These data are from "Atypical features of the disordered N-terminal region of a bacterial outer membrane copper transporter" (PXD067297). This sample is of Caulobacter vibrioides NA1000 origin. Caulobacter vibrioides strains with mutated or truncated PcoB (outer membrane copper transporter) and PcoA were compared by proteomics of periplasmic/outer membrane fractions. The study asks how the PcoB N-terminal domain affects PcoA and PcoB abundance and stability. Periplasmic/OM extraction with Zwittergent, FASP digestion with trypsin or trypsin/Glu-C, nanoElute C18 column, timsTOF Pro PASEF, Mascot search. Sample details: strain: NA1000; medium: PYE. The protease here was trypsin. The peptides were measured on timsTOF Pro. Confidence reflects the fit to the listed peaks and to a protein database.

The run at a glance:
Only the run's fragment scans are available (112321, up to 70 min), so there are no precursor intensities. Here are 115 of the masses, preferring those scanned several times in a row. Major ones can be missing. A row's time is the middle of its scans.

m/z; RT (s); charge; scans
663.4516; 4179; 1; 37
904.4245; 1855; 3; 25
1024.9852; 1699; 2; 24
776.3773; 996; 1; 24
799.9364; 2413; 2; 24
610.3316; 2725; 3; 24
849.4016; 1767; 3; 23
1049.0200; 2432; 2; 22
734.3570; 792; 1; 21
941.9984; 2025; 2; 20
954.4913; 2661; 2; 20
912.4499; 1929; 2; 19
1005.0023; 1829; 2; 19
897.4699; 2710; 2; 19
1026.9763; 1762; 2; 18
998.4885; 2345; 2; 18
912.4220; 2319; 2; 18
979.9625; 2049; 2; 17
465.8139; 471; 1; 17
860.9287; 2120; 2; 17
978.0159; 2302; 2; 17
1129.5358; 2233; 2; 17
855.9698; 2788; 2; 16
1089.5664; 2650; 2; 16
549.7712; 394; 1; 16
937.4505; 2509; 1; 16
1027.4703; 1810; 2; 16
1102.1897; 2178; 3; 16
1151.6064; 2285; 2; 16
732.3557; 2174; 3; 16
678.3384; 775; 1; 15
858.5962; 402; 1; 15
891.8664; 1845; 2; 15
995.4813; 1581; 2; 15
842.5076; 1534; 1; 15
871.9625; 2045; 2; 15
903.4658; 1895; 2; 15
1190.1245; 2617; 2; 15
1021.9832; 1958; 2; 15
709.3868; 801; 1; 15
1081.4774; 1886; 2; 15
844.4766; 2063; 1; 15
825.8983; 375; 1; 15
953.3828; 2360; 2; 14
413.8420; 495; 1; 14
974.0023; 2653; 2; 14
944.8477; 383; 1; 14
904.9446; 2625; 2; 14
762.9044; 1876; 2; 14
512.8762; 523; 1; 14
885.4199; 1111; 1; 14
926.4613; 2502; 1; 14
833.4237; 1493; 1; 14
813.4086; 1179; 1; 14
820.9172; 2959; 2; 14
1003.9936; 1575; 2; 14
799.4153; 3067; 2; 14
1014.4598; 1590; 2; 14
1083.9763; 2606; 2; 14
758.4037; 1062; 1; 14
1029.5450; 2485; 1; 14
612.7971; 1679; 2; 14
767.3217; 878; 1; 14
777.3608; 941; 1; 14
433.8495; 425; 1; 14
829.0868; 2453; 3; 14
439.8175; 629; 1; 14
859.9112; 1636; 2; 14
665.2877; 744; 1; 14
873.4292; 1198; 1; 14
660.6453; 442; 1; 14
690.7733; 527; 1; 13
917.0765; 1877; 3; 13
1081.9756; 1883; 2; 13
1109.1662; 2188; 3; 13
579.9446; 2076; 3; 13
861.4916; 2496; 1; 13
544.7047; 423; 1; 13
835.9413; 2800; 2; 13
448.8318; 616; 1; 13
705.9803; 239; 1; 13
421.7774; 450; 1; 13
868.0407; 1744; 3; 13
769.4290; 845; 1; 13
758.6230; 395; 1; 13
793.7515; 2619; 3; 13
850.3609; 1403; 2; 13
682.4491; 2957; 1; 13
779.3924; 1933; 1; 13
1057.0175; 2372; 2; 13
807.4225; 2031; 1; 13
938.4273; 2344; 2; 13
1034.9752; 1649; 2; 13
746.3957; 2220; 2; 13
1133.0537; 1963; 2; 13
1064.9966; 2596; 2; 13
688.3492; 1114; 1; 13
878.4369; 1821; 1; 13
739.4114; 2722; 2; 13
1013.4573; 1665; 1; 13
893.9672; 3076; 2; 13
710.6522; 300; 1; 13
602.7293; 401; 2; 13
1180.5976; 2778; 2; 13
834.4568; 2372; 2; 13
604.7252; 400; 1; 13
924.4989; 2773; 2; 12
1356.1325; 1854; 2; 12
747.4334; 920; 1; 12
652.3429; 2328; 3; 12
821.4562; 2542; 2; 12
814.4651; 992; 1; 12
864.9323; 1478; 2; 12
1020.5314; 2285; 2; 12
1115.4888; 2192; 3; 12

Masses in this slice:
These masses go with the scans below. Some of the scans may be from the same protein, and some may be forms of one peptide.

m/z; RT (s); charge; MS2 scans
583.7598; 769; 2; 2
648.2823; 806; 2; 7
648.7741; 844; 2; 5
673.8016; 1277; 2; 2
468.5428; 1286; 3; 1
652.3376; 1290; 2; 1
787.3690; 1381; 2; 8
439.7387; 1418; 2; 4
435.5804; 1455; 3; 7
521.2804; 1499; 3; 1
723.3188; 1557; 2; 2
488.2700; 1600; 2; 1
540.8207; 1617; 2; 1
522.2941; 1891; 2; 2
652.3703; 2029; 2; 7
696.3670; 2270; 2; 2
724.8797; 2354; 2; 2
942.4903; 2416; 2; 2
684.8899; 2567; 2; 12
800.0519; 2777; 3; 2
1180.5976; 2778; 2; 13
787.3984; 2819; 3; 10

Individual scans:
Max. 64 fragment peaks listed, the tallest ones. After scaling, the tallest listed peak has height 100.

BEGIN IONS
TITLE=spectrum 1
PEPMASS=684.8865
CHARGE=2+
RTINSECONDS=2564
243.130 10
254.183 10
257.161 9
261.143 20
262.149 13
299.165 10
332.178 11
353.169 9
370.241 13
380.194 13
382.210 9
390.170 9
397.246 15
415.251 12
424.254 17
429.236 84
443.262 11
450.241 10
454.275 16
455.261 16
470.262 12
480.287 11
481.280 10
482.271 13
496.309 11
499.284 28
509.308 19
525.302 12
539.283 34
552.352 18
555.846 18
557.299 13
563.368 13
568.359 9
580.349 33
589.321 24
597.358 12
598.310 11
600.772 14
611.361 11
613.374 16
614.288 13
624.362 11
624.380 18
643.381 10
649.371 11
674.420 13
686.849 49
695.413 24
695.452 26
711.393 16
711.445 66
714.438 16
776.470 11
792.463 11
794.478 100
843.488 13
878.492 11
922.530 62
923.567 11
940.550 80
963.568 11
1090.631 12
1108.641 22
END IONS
Annotation: 261.143 is y2 +IE | 332.178 is y3 +A | 429.236 is y4 +P | 557.299 is y5 +Q | 499.284 is b6 | 711.445 is b8 +VL | 940.550 is b10 +TQ | 1108.641 is b12 +PA | 243.130 is y2-H2O | 539.283 is y5-H2O | 481.280 is b6-H2O | 580.349 is b7-H2O | 794.478 is b9-H2O | 922.530 is b10-H2O | 1090.631 is b12-H2O
Proposed peptides:
- VGAAVTVLTQPAIE, probability 90%

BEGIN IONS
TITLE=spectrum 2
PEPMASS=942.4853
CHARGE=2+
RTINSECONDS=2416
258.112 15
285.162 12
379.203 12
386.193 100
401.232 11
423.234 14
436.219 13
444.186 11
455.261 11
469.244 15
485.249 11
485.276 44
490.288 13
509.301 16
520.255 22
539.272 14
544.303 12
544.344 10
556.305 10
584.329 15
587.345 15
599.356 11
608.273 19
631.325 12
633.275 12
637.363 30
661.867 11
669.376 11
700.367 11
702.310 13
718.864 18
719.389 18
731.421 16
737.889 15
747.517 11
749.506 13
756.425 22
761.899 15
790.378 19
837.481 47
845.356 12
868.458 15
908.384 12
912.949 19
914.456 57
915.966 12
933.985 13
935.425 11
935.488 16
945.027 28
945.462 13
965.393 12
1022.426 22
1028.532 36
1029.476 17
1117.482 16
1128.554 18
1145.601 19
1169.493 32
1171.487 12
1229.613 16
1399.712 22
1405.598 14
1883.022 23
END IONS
Annotation: 587.345 is y5 | 914.456 is y8 +PDD | 1029.476 is y9 +D | 1128.554 is y10 +V | 1229.613 is y11 +T | 1399.712 is y13 +AV | 700.367 is y13^2 | 485.276 is b5 | 556.305 is b6 +A | 756.425 is b8 +VT | 539.272 is b6-NH3 | 637.363 is b7-H2O | 837.481 is b9-H2O | 933.985 is p-NH3^2
Proposed peptides:
- GVQTVAVTVDPDDALIDR, probability 90%

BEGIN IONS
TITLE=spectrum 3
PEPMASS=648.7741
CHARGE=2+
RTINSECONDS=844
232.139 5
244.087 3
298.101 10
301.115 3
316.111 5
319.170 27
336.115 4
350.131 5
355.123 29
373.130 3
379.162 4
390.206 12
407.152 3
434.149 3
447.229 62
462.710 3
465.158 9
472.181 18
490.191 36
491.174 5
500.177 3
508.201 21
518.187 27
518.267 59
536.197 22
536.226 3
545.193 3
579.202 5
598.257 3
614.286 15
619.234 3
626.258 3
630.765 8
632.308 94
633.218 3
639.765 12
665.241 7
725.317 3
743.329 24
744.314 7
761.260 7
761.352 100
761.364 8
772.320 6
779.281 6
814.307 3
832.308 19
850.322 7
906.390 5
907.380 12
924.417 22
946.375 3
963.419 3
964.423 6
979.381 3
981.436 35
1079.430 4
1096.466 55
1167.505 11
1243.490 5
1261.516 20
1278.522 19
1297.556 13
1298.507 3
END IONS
Annotation: 232.139 is y2 +GR | 319.170 is y3 +S | 390.206 is y4 +A | 447.229 is y5 +G | 518.267 is y6 +A | 632.308 is y7 +N | 761.352 is y8 +Q[Deamidated] | 924.417 is y9 +Y | 462.710 is y9^2 | 981.436 is y10 +G | 1096.466 is y11 +D | 1167.505 is y12 +A | 316.111 is b3 +EAD | 373.130 is b4 +G | 536.197 is b5 +Y | 665.241 is b6 +Q[Deamidated] | 779.281 is b7 +N | 850.322 is b8 +A | 743.329 is y8-H2O | 744.314 is y8-NH3 | 906.390 is y9-H2O | 907.380 is y9-NH3 | 963.419 is y10-H2O | 964.423 is y10-NH3 | 1079.430 is y11-NH3 | 298.101 is b3-H2O | 355.123 is b4-H2O | 518.187 is b5-H2O | 761.260 is b7-H2O | 832.308 is b8-H2O | 508.201 is a5 | 639.765 is p-H2O^2 | 336.115 is internal DGY | 350.131 is internal GYQ[Deamidated] | 407.152 is internal YQ[Deamidated]N | 465.158 is internal DGYQ[Deamidated]
Proposed peptides:
- EADGYQ[Deamidated]NAGASGR, probability 99%

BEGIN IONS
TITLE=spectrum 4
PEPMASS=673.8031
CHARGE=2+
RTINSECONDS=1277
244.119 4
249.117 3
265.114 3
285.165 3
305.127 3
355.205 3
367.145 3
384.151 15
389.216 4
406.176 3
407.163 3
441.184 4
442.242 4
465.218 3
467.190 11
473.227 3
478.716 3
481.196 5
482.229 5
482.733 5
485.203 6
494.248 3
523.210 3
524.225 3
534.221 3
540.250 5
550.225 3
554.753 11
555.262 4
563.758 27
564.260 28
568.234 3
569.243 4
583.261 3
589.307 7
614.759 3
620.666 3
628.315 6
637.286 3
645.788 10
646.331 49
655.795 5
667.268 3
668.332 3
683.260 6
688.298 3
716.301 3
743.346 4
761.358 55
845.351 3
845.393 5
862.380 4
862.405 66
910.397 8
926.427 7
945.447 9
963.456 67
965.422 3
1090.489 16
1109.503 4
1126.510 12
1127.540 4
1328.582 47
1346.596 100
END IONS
Annotation: 355.205 is y3 +AHK | 442.242 is y4 +S | 589.307 is y5 +F | 646.331 is y6 +G | 761.358 is y7 +D | 862.405 is y8 +T | 963.456 is y9 +T | 482.229 is y9^2 | 1126.510 is y10 +Y | 563.758 is y10^2 | 384.151 is b3 +GYY | 485.203 is b4 +T | 628.315 is y6-H2O | 743.346 is y7-H2O | 845.393 is y8-NH3 | 945.447 is y9-H2O | 473.227 is y9-H2O^2 | 1109.503 is y10-NH3 | 554.753 is y10-H2O^2 | 467.190 is b4-H2O | 568.234 is b5-H2O | 683.260 is b6-H2O | 1346.596 is p | 481.196 is internal YTTD | 482.733 is y9^2+i | 564.260 is y10^2+i
Proposed peptides:
- GYYTTDGFSAHK, probability 99%

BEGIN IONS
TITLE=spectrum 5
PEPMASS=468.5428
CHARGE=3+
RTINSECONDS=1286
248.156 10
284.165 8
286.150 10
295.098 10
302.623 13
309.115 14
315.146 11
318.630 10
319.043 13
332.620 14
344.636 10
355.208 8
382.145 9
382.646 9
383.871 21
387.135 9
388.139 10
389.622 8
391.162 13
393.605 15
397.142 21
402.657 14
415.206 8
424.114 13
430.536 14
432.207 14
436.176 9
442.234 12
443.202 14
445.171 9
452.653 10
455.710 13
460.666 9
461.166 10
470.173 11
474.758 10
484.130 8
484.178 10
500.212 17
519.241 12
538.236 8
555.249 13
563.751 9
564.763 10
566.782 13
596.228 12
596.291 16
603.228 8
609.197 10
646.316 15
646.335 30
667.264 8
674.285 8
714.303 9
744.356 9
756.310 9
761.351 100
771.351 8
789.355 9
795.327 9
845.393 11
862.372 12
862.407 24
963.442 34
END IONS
Against scan 4, this peptide measures about 57.01 Da heavier. Shared peaks include scan 4's y3, y4, y6, y7, y8, y9 and y10^2.
Annotation: 284.165 is y2 +HK | 355.208 is y3 +A | 442.234 is y4 +S | 646.335 is y6 +GF | 761.351 is y7 +D | 862.407 is y8 +T | 963.442 is y9 +T | 563.751 is y10^2 +Y | 286.150 is y5-H2O^2 | 845.393 is y8-NH3 | 555.249 is y10-NH3^2 | 443.202 is internal FSAH
Proposed peptides:
- GGYYTTDGFSAHK, probability 99%

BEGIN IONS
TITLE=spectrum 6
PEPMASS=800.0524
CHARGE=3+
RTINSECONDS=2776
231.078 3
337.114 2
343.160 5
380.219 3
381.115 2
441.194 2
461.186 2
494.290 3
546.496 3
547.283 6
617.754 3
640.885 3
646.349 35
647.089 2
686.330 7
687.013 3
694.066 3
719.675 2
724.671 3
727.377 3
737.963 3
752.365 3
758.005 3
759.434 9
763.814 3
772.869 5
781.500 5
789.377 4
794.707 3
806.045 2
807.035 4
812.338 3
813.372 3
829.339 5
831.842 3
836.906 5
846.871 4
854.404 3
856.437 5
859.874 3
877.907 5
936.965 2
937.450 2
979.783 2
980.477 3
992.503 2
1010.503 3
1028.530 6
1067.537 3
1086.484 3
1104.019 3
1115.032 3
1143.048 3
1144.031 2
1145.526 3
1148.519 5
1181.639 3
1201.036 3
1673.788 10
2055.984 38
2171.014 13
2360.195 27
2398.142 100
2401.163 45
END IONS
Annotation: 547.283 is y5 | 646.349 is y6 +V | 759.434 is y7 +L | 380.219 is y7^2 | 2171.014 is y21 | 1143.048 is y22^2 +N | 381.115 is b3 +LND[Cation:K] | 2398.142 is p
Proposed peptides:
- LNDPSSIQGGFNSGNLLVGDISR with a potassium ion in place of a proton (+37.956 Da); the site is not settled, probability 40%

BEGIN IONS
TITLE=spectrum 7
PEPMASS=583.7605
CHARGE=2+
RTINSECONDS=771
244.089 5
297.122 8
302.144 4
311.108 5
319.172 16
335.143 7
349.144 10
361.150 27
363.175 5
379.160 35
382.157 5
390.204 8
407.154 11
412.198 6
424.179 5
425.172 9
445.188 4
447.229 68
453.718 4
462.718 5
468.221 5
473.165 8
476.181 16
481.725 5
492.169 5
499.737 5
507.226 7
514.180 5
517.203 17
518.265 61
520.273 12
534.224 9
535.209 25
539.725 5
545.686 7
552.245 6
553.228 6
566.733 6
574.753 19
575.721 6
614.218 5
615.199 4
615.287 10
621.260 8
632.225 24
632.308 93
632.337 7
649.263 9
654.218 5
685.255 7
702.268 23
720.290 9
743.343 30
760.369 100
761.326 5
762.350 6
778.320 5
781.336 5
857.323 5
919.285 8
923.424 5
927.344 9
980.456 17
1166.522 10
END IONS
Against scan 3, this peptide measures about 130.03 Da lighter. Recurring here: scan 3's y3, y4, y5, y6 and y7. Moved by the same mass: that scan's b6 to 535.209 (b5 here), b7 to 649.263 (b6 here), b8 to 720.290 (b7 here).
Annotation: 319.172 is y3 +SGR | 390.204 is y4 +A | 447.229 is y5 +G | 518.265 is y6 +A | 632.308 is y7 +N | 760.369 is y8 +Q | 923.424 is y9 +Y | 980.456 is y10 +G | 244.089 is b3 +ADG | 407.154 is b4 +Y | 535.209 is b5 +Q | 649.263 is b6 +N | 720.290 is b7 +A | 302.144 is y3-NH3 | 615.287 is y7-NH3 | 743.343 is y8-NH3 | 481.725 is y10-H2O^2 | 539.725 is y11-NH3^2 | 517.203 is b5-H2O | 632.225 is b6-NH3 | 702.268 is b7-H2O | 379.160 is a4 | 621.260 is a6 | 574.753 is p-H2O^2
Proposed peptides:
- ADGYQNAGASGR, probability 99%

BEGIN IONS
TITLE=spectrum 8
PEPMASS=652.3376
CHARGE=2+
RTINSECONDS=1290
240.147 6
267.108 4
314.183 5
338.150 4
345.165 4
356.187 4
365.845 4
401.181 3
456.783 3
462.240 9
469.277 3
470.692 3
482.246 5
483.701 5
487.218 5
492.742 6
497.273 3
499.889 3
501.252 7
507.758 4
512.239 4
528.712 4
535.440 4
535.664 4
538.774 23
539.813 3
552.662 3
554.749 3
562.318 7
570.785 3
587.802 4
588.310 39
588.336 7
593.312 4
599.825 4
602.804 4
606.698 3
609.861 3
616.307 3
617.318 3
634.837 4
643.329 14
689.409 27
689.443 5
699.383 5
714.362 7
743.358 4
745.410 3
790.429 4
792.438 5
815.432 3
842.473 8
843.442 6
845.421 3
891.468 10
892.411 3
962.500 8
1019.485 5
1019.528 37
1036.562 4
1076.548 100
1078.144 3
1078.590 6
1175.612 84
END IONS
Annotation: 462.240 is y3 +TWR | 689.409 is y5 +KV | 891.468 is y7 +SD | 962.500 is y8 +A | 1019.528 is y9 +G | 1076.548 is y10 +G | 538.774 is y10^2 | 1175.612 is y11 +V | 588.310 is y11^2 | 743.358 is b9 | 501.252 is y9-H2O^2 | 643.329 is p-H2O^2
Proposed peptides:
- GAVGGASDKVTWR, probability 99%

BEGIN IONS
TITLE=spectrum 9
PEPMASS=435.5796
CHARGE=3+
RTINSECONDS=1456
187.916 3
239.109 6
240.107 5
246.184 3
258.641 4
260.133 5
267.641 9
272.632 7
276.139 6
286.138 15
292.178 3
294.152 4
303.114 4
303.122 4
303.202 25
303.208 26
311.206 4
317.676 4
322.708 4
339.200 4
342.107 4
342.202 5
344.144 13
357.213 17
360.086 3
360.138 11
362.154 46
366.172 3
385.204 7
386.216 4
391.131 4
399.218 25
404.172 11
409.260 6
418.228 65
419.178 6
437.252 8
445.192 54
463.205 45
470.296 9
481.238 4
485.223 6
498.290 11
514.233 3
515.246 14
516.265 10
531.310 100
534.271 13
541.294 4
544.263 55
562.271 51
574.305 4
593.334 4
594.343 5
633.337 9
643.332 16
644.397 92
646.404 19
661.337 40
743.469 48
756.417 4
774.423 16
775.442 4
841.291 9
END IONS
Annotation: 246.184 is y2 +VK | 303.202 is y3 +G | 418.228 is y4 +D | 531.310 is y5 +I | 644.397 is y6 +L | 322.708 is y6^2 | 743.469 is y7 +V | 362.154 is b3 +SHH | 463.205 is b4 +T | 562.271 is b5 +V | 661.337 is b6 +V | 774.423 is b7 +L | 344.144 is b3-H2O | 445.192 is b4-H2O | 544.263 is b5-H2O | 272.632 is b5-H2O^2 | 643.332 is b6-H2O | 756.417 is b7-H2O | 286.138 is internal IDG | 342.202 is internal LID | 385.204 is internal IDGV | 437.252 is internal HTVV
Proposed peptides:
- SHHTVVLIDGVK, probability 99%

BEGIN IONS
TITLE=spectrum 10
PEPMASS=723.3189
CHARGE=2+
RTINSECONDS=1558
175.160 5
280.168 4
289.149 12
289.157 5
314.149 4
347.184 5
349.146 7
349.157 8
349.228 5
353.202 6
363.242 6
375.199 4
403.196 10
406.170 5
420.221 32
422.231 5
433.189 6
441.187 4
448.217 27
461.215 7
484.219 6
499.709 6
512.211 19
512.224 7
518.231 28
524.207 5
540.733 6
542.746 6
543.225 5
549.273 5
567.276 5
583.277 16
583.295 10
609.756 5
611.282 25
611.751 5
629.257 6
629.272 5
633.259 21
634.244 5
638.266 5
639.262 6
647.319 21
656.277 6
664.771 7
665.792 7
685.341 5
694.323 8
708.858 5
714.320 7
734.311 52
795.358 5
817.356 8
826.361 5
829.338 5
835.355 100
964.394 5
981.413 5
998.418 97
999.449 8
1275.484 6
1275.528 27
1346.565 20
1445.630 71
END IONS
Annotation: 314.149 is y3 +SAH | 461.215 is y4 +F | 518.231 is y5 +G | 633.259 is y6 +D | 734.311 is y7 +T | 835.355 is y8 +T | 998.418 is y9 +Y | 499.709 is y9^2 | 609.756 is y11^2 +GY | 1275.528 is y12 +G | 638.266 is y12^2 | 1346.565 is y13 +A | 448.217 is b5 | 611.282 is b6 +Y | 817.356 is y8-H2O | 629.257 is y12-H2O^2 | 664.771 is y13-H2O^2 | 694.323 is b7-H2O | 795.358 is b8-H2O | 420.221 is a5 | 714.320 is p-H2O^2 | 1445.630 is p
Proposed peptides:
- VAGGYYTTDGFSAH, probability 99%

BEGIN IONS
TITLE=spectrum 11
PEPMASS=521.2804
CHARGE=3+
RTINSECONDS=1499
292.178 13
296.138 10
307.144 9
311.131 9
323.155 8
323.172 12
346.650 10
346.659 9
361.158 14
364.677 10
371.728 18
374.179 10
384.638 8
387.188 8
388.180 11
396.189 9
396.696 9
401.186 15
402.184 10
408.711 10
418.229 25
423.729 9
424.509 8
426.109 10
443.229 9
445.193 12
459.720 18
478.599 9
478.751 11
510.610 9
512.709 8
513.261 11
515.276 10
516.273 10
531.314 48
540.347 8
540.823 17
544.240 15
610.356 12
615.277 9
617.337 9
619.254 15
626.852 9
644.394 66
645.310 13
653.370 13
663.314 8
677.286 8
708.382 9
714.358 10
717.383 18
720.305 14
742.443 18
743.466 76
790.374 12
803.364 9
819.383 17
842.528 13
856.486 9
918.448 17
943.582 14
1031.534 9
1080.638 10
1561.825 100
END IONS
Compared with scan 9, this peptide measures about 257.10 Da heavier. Recurring here: scan 9's y4, y5, y6 and y7. Shifted by that mass: that scan's b3 to 619.254 (b6 here), b4 to 720.305 (b7 here), b5 to 819.383 (b8 here), b6 to 918.448 (b9 here), b7 to 1031.534 (b10 here).
Annotation: 418.229 is y4 | 531.314 is y5 +I | 644.394 is y6 +L | 743.466 is y7 +V | 842.528 is y8 +V | 943.582 is y9 +T | 1080.638 is y10 +H | 540.823 is y10^2 | 717.383 is y13^2 +ESH | 478.599 is y13^3 | 619.254 is b6 | 720.305 is b7 +T | 819.383 is b8 +V | 918.448 is b9 +V | 459.720 is b9^2 | 1031.534 is b10 +L | 516.273 is b10^2 | 708.382 is b14^2 | 401.186 is b8-H2O^2 | 515.276 is p-H2O^3 | 1561.825 is p
Proposed peptides:
- GAESHHTVVLIDGVK, probability 99%

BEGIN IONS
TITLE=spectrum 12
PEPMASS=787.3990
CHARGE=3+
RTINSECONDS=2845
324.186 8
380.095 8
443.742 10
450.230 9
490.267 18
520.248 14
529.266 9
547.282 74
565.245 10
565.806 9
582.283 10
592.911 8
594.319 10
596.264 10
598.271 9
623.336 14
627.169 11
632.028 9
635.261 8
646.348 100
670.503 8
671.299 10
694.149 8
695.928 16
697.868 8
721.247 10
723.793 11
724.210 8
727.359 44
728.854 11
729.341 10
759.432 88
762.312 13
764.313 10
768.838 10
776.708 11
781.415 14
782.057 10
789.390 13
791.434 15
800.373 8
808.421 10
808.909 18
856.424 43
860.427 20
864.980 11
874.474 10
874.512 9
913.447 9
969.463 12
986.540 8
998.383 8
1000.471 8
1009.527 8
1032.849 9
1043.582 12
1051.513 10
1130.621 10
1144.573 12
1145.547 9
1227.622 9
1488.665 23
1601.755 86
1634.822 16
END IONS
Annotation: 490.267 is y4 | 547.282 is y5 +G | 646.348 is y6 +V | 759.432 is y7 +L | 1043.582 is y10 +GNL | 1130.621 is y11 +S | 565.806 is y11^2 | 1009.527 is y20^2 | 727.359 is b7 | 969.463 is b10 +QGG | 1488.665 is b15 | 1601.755 is b16 +L | 529.266 is y5-H2O | 1227.622 is y12-NH3 | 808.421 is y16-H2O^2 | 808.909 is y16-NH3^2 | 596.264 is b6-H2O
Proposed peptides:
- LNDPSSIQGGFNSGNLLVGDISR, probability 90%

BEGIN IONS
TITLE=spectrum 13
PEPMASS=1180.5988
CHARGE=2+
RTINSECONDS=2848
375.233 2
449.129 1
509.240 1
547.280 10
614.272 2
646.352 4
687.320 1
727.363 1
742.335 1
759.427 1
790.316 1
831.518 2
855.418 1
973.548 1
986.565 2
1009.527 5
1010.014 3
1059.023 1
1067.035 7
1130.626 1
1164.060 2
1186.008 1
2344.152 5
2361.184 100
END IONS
The same neutral mass as scan 12, in a different charge state and at about the same time. The peaks in common include scan 12's b7, y5, y6, y7, y11 and y20^2.
Annotation: 375.233 is y3 +ISR | 547.280 is y5 +GD | 646.352 is y6 +V | 759.427 is y7 +L | 986.565 is y9 +NL | 1130.626 is y11 +SG | 1009.527 is y20^2 | 1067.035 is y21^2 +D | 614.272 is b6 | 727.363 is b7 +I | 855.418 is b8 +Q | 509.240 is b5-H2O
Proposed peptides:
- LNDPSSIQGGFNSGNLLVGDISR, probability 99%

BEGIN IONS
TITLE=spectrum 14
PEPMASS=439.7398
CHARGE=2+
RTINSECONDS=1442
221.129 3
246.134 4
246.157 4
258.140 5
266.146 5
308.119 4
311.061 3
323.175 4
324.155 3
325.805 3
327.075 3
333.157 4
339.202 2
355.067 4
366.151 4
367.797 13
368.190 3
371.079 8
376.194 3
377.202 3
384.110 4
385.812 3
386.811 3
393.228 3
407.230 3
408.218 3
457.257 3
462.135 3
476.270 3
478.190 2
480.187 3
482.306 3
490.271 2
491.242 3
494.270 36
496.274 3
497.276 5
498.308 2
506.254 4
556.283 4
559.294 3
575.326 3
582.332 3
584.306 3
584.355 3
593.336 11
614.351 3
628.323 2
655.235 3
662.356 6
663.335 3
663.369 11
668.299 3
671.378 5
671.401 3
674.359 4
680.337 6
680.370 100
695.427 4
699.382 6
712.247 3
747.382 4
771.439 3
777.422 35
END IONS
Annotation: 246.157 is y2 +AR | 393.228 is y3 +F | 494.270 is y4 +T | 593.336 is y5 +V | 680.370 is y6 +S | 777.422 is y7 +P | 376.194 is y3-NH3 | 575.326 is y5-H2O | 662.356 is y6-H2O | 663.335 is y6-NH3
Proposed peptides:
- TPSVTFAR, probability 99%

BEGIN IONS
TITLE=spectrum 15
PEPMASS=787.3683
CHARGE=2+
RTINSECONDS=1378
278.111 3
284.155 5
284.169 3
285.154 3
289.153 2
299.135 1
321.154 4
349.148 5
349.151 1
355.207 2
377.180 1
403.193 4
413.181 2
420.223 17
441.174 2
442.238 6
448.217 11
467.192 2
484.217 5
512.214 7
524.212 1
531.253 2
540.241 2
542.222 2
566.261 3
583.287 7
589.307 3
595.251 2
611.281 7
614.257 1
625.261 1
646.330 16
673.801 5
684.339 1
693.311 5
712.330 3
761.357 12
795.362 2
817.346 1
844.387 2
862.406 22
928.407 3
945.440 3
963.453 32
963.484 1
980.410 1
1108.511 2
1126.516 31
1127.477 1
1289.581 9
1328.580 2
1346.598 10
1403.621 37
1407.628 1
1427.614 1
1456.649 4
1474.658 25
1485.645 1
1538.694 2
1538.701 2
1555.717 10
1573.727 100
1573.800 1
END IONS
Compared with scan 10, this peptide measures about 128.10 Da heavier. The peaks in common include that scan's b5 and b6. Moved by the same mass: that scan's y3 to 442.238 (y4 here), y4 to 589.307 (y5 here), y5 to 646.330 (y6 here), y6 to 761.357 (y7 here), y7 to 862.406 (y8 here).
Annotation: 284.169 is y2 +HK | 355.207 is y3 +A | 442.238 is y4 +S | 589.307 is y5 +F | 646.330 is y6 +G | 761.357 is y7 +D | 862.406 is y8 +T | 963.453 is y9 +T | 1126.516 is y10 +Y | 1289.581 is y11 +Y | 1346.598 is y12 +G | 673.801 is y12^2 | 1403.621 is y13 +G | 1474.658 is y14 +A | 285.154 is b4 | 448.217 is b5 +Y | 611.281 is b6 +Y | 712.330 is b7 +T | 928.407 is b9 +TD | 1427.614 is b14 | 844.387 is y8-H2O | 945.440 is y9-H2O | 1108.511 is y10-H2O | 1328.580 is y12-H2O | 693.311 is y13-H2O^2 | 1456.649 is y14-H2O | 795.362 is b8-H2O | 420.223 is a5 | 583.287 is a6 | 684.339 is a7 | 1573.727 is p | 278.111 is internal GGY | 349.151 is internal AGGY | 441.174 is internal GGYY
Proposed peptides:
- VAGGYYTTDGFSAHK, probability 99%

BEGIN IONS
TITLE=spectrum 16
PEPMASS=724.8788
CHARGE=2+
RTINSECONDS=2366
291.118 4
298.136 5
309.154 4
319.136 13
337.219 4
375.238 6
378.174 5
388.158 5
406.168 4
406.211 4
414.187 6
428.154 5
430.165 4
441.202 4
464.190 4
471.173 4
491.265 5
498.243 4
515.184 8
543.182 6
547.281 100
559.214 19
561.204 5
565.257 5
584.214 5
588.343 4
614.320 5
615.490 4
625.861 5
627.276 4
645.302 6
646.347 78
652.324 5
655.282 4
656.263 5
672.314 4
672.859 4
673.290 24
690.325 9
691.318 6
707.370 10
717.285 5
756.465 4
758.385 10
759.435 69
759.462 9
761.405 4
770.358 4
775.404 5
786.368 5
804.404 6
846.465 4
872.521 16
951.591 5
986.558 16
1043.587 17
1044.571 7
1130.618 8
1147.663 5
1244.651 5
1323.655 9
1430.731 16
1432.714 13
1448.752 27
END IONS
Against scan 12, this peptide measures about 911.43 Da lighter. Shared peaks include scan 12's y5, y6, y7, y10 and y11. Moved by the same mass: scan 12's b16 to 690.325 (b7 here).
Annotation: 375.238 is y3 +ISR | 547.281 is y5 +GD | 646.347 is y6 +V | 759.435 is y7 +L | 872.521 is y8 +L | 986.558 is y9 +N | 1043.587 is y10 +G | 1130.618 is y11 +S | 1244.651 is y12 +N | 319.136 is b3 +GFN | 406.168 is b4 +S | 690.325 is b7 +GNL | 614.320 is y12-NH3^2 | 388.158 is b4-H2O | 672.314 is b7-H2O | 673.290 is b7-NH3 | 786.368 is b8-NH3 | 378.174 is a4 | 1448.752 is p
Proposed peptides:
- GFNSGNLLVGDISR, probability 99%

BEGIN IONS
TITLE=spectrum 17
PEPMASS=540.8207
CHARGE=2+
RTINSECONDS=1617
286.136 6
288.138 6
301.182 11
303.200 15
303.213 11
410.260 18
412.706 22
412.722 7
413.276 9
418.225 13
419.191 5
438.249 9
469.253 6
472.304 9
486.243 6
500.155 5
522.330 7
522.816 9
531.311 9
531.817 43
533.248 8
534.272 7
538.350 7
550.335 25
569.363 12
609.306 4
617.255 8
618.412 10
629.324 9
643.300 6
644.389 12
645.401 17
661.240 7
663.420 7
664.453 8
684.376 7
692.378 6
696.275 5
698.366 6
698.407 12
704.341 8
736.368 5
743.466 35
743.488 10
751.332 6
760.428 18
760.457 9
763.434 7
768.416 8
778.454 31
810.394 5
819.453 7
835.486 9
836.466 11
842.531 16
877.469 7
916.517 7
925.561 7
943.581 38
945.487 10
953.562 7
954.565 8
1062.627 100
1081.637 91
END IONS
Relative to scan 9, the neutral mass is about 224.09 Da lighter. Shared peaks include that scan's y3, y4, y5, y6 and y7. Moved by the same mass: that scan's b7 to 550.335 (b5 here).
Annotation: 303.200 is y3 +GVK | 418.225 is y4 +D | 531.311 is y5 +I | 644.389 is y6 +L | 743.466 is y7 +V | 842.531 is y8 +V | 943.581 is y9 +T | 550.335 is b5 | 663.420 is b6 +I | 778.454 is b7 +D | 925.561 is y9-H2O | 645.401 is b6-H2O | 760.428 is b7-H2O | 916.517 is b9-H2O | 531.817 is p-H2O^2 | 413.276 is internal TVVL
Proposed peptides:
- HTVVLIDGVK, probability 99%

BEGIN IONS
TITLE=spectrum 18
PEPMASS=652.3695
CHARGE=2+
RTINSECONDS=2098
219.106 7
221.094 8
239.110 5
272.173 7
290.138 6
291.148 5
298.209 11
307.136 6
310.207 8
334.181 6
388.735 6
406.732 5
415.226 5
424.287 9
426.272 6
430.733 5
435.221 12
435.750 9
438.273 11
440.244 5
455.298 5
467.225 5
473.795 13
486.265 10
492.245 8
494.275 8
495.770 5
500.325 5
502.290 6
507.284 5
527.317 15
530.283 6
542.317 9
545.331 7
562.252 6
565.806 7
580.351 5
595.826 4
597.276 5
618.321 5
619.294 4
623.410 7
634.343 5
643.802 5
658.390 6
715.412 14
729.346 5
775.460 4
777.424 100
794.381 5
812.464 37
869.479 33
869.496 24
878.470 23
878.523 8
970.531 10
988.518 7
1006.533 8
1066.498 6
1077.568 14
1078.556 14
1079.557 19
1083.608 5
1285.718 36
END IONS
Annotation: 494.275 is y4 | 777.424 is y7 +PSV | 878.470 is y8 +T | 1006.533 is y9 +Q | 1077.568 is y10 +A | 595.826 is y11^2 +L | 298.209 is b3 +LLA | 426.272 is b4 +Q | 527.317 is b5 +T | 430.733 is y8-H2O^2 | 988.518 is y9-H2O | 530.283 is y10-H2O^2 | 435.221 is internal SVTF
Proposed peptides:
- LLAQTPSVTFAR, probability 99%

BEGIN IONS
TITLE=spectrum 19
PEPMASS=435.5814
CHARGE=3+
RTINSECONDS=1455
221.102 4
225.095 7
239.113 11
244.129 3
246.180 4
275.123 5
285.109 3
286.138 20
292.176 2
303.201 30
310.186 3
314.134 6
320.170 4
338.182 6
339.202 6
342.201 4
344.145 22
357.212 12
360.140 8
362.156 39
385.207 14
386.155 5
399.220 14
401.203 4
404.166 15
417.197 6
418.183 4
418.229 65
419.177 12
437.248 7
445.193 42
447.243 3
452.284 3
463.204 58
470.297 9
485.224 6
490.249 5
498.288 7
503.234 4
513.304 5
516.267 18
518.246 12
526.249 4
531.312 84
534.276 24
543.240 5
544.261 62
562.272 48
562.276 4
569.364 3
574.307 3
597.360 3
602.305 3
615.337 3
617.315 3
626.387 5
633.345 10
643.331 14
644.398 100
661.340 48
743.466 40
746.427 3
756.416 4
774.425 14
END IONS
The same precursor as scan 9 and at about the same time. Shared peaks include that scan's b6, b7, y2, y3, y4, y5, y6 and y7.
Annotation: 246.180 is y2 +VK | 303.201 is y3 +G | 418.229 is y4 +D | 531.312 is y5 +I | 644.398 is y6 +L | 743.466 is y7 +V | 225.095 is b2 +SH | 362.156 is b3 +H | 463.204 is b4 +T | 562.272 is b5 +V | 661.340 is b6 +V | 774.425 is b7 +L | 401.203 is y4-NH3 | 513.304 is y5-H2O | 626.387 is y6-H2O | 344.145 is b3-H2O | 445.193 is b4-H2O | 544.261 is b5-H2O | 643.331 is b6-H2O | 756.416 is b7-H2O | 534.276 is a5 | 633.345 is a6 | 746.427 is a7 | 221.102 is internal HT-H2O | 239.113 is internal HT | 275.123 is internal HH | 286.138 is internal IDG | 320.170 is internal HTV-H2O | 338.182 is internal HTV | 342.201 is internal LID | 385.207 is internal IDGV | 399.220 is internal LIDG | 437.248 is internal HTVV
Proposed peptides:
- SHHTVVLIDGVK, probability 99%

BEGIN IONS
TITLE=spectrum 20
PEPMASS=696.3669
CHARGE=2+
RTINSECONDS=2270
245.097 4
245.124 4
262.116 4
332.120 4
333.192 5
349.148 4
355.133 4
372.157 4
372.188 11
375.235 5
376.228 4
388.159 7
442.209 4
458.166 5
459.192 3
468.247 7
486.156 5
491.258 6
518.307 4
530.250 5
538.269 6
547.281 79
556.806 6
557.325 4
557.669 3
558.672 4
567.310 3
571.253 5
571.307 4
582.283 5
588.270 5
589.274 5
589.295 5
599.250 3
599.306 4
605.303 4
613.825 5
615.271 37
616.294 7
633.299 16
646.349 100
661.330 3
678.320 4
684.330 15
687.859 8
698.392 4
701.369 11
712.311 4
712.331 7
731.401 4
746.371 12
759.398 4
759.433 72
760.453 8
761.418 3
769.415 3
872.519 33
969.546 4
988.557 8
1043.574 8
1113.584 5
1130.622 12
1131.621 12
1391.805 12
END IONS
Against scan 16, the neutral mass is about 57.02 Da lighter. Recurring here: scan 16's y3, y5, y6, y7, y8, y10 and y11. Shifted by that mass: that scan's b3 to 262.116 (b2 here), b4 to 349.148 (b3 here), b7 to 633.299 (b6 here).
Annotation: 375.235 is y3 +ISR | 547.281 is y5 +GD | 646.349 is y6 +V | 759.433 is y7 +L | 872.519 is y8 +L | 1043.574 is y10 +GN | 1130.622 is y11 +S | 262.116 is b2 +FN | 349.148 is b3 +S | 633.299 is b6 +GNL | 746.371 is b7 +L | 245.124 is y2-NH3 | 530.250 is y5-NH3 | 969.546 is y9-NH3 | 1113.584 is y11-NH3 | 556.806 is y11-H2O^2 | 613.825 is y12-H2O^2 | 245.097 is b2-NH3 | 332.120 is b3-NH3 | 388.159 is b4-H2O | 605.303 is a6 | 687.859 is p-NH3^2 | 372.188 is internal SGNL | 1131.621 is y11+i
Proposed peptides:
- FNSGNLLVGDISR, probability 99%

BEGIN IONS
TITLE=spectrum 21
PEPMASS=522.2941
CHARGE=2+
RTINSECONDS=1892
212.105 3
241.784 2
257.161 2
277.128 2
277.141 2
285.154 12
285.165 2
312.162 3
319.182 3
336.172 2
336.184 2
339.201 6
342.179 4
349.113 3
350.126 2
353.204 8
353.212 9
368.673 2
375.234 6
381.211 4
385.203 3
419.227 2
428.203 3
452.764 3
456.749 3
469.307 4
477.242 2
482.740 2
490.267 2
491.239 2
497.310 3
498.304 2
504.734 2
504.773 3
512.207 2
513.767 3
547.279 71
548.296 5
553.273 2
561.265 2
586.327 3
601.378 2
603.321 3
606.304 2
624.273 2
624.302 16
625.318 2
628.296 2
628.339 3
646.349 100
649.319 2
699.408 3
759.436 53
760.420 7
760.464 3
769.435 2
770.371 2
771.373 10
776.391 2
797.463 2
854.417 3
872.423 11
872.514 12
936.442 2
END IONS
Relative to scan 20, this peptide measures about 348.15 Da lighter. The peaks in common include scan 20's y3, y5, y6, y7 and y8. Shifted by that mass: scan 20's b6 to 285.154 (b3 here).
Annotation: 375.234 is y3 +ISR | 490.267 is y4 +D | 547.279 is y5 +G | 646.349 is y6 +V | 759.436 is y7 +L | 872.514 is y8 +L | 285.154 is b3 +GNL | 497.310 is b5 +LV | 628.339 is y6-H2O | 381.211 is b4-NH3 | 257.161 is a3
Proposed peptides:
- GNLLVGDISR, probability 99%

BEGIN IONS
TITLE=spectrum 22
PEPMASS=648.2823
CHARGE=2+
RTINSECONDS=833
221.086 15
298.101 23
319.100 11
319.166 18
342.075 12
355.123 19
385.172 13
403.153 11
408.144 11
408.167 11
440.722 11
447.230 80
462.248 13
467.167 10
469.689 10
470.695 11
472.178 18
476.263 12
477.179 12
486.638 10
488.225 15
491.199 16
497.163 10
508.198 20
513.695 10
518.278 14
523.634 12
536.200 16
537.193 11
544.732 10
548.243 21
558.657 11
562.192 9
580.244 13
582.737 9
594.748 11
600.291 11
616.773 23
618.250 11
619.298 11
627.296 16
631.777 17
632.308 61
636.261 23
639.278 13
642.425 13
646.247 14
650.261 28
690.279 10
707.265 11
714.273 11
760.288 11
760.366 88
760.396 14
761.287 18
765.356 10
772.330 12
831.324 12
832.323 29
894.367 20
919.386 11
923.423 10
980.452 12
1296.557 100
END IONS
Relative to scan 3, the neutral mass is about 0.98 Da lighter. The peaks in common include scan 3's b5, y3, y5 and y7. Moved by the same mass: scan 3's y8 to 760.366, y9 to 923.423, y10 to 980.452.
Annotation: 319.166 is y3 +SGR | 447.230 is y5 +GA | 632.308 is y7 +NA | 760.366 is y8 +Q | 923.423 is y9 +Y | 980.452 is y10 +G | 548.243 is y11^2 +D | 536.200 is b5 | 298.101 is b3-H2O | 355.123 is b4-H2O | 646.247 is b6-H2O | 760.288 is b7-H2O | 831.324 is b8-H2O | 508.198 is a5 | 639.278 is p-H2O^2
Proposed peptides:
- EADGYQNAGASGR, probability 99%

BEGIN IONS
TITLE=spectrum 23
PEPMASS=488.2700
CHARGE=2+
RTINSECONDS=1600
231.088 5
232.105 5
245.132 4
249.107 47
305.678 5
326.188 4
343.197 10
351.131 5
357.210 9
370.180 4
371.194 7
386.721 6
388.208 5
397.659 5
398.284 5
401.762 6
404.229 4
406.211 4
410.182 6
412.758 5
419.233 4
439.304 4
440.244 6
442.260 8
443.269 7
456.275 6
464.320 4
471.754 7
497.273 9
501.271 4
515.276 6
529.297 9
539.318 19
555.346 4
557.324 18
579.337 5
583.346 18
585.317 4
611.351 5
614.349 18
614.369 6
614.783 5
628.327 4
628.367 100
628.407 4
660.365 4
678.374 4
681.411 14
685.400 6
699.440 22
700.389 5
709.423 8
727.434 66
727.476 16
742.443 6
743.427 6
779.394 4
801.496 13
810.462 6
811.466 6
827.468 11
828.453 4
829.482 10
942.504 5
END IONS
Annotation: 249.107 is y2 +TE | 515.276 is b6 | 614.349 is b7 +V | 727.434 is b8 +L | 497.273 is b6-H2O | 709.423 is b8-H2O | 810.462 is b9-H2O | 699.440 is a8
Proposed peptides:
- VGASVTVLTE, probability 45%

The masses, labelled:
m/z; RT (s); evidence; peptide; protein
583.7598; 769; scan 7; ADGYQNAGASGR; Vitamin B12 receptor (A0A0H3C7I0)
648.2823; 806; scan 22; EADGYQNAGASGR; Vitamin B12 receptor (A0A0H3C7I0)
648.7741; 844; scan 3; EADGYQ[Deamidated]NAGASGR; Vitamin B12 receptor (A0A0H3C7I0)
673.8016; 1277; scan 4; GYYTTDGFSAHK; Vitamin B12 receptor (A0A0H3C7I0)
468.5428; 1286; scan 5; GGYYTTDGFSAHK; Vitamin B12 receptor (A0A0H3C7I0)
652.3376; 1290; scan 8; GAVGGASDKVTWR; Vitamin B12 receptor (A0A0H3C7I0)
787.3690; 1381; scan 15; VAGGYYTTDGFSAHK; Vitamin B12 receptor (A0A0H3C7I0)
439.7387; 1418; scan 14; TPSVTFAR; Vitamin B12 receptor (A0A0H3C7I0)
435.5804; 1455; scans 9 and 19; SHHTVVLIDGVK; Vitamin B12 receptor (A0A0H3C7I0)
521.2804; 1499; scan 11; GAESHHTVVLIDGVK; Vitamin B12 receptor (A0A0H3C7I0)
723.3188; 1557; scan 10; VAGGYYTTDGFSAH; Vitamin B12 receptor (A0A0H3C7I0)
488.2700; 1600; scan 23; VGASVTVLTE (only a guess); a variant or close relative of Vitamin B12 receptor (A0A0H3C7I0), if the peptide is right
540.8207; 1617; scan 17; HTVVLIDGVK; Vitamin B12 receptor (A0A0H3C7I0)
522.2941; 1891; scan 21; GNLLVGDISR; Vitamin B12 receptor (A0A0H3C7I0)
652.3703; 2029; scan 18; LLAQTPSVTFAR; Vitamin B12 receptor (A0A0H3C7I0)
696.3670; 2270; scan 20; FNSGNLLVGDISR; Vitamin B12 receptor (A0A0H3C7I0)
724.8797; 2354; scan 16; GFNSGNLLVGDISR; Vitamin B12 receptor (A0A0H3C7I0)
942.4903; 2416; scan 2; GVQTVAVTVDPDDALIDR; trpF
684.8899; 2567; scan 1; VGAAVTVLTQPAIE; Vitamin B12 receptor (A0A0H3C7I0)
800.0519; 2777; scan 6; LNDPSSIQGGFNSGNLLVGDISR with a potassium ion in place of a proton (+37.956 Da); the site is not settled (only a guess); Vitamin B12 receptor (A0A0H3C7I0), if the peptide is right
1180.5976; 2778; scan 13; LNDPSSIQGGFNSGNLLVGDISR; Vitamin B12 receptor (A0A0H3C7I0)
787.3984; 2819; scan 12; LNDPSSIQGGFNSGNLLVGDISR; Vitamin B12 receptor (A0A0H3C7I0)

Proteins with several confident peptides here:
- Scans 1, 3, 4, 5, 7, 8, 9, 10, 11, 12, 13, 14, 15, 16, 17, 18, 19, 20, 21 and 22: 17 peptides of Vitamin B12 receptor (CCNA_01826, A0A0H3C7I0). These scans cover residues 58-71, 81-92, 106-143, 193-220 and 224-236 of its 650 residues. Scans 6 and 23 may belong here too.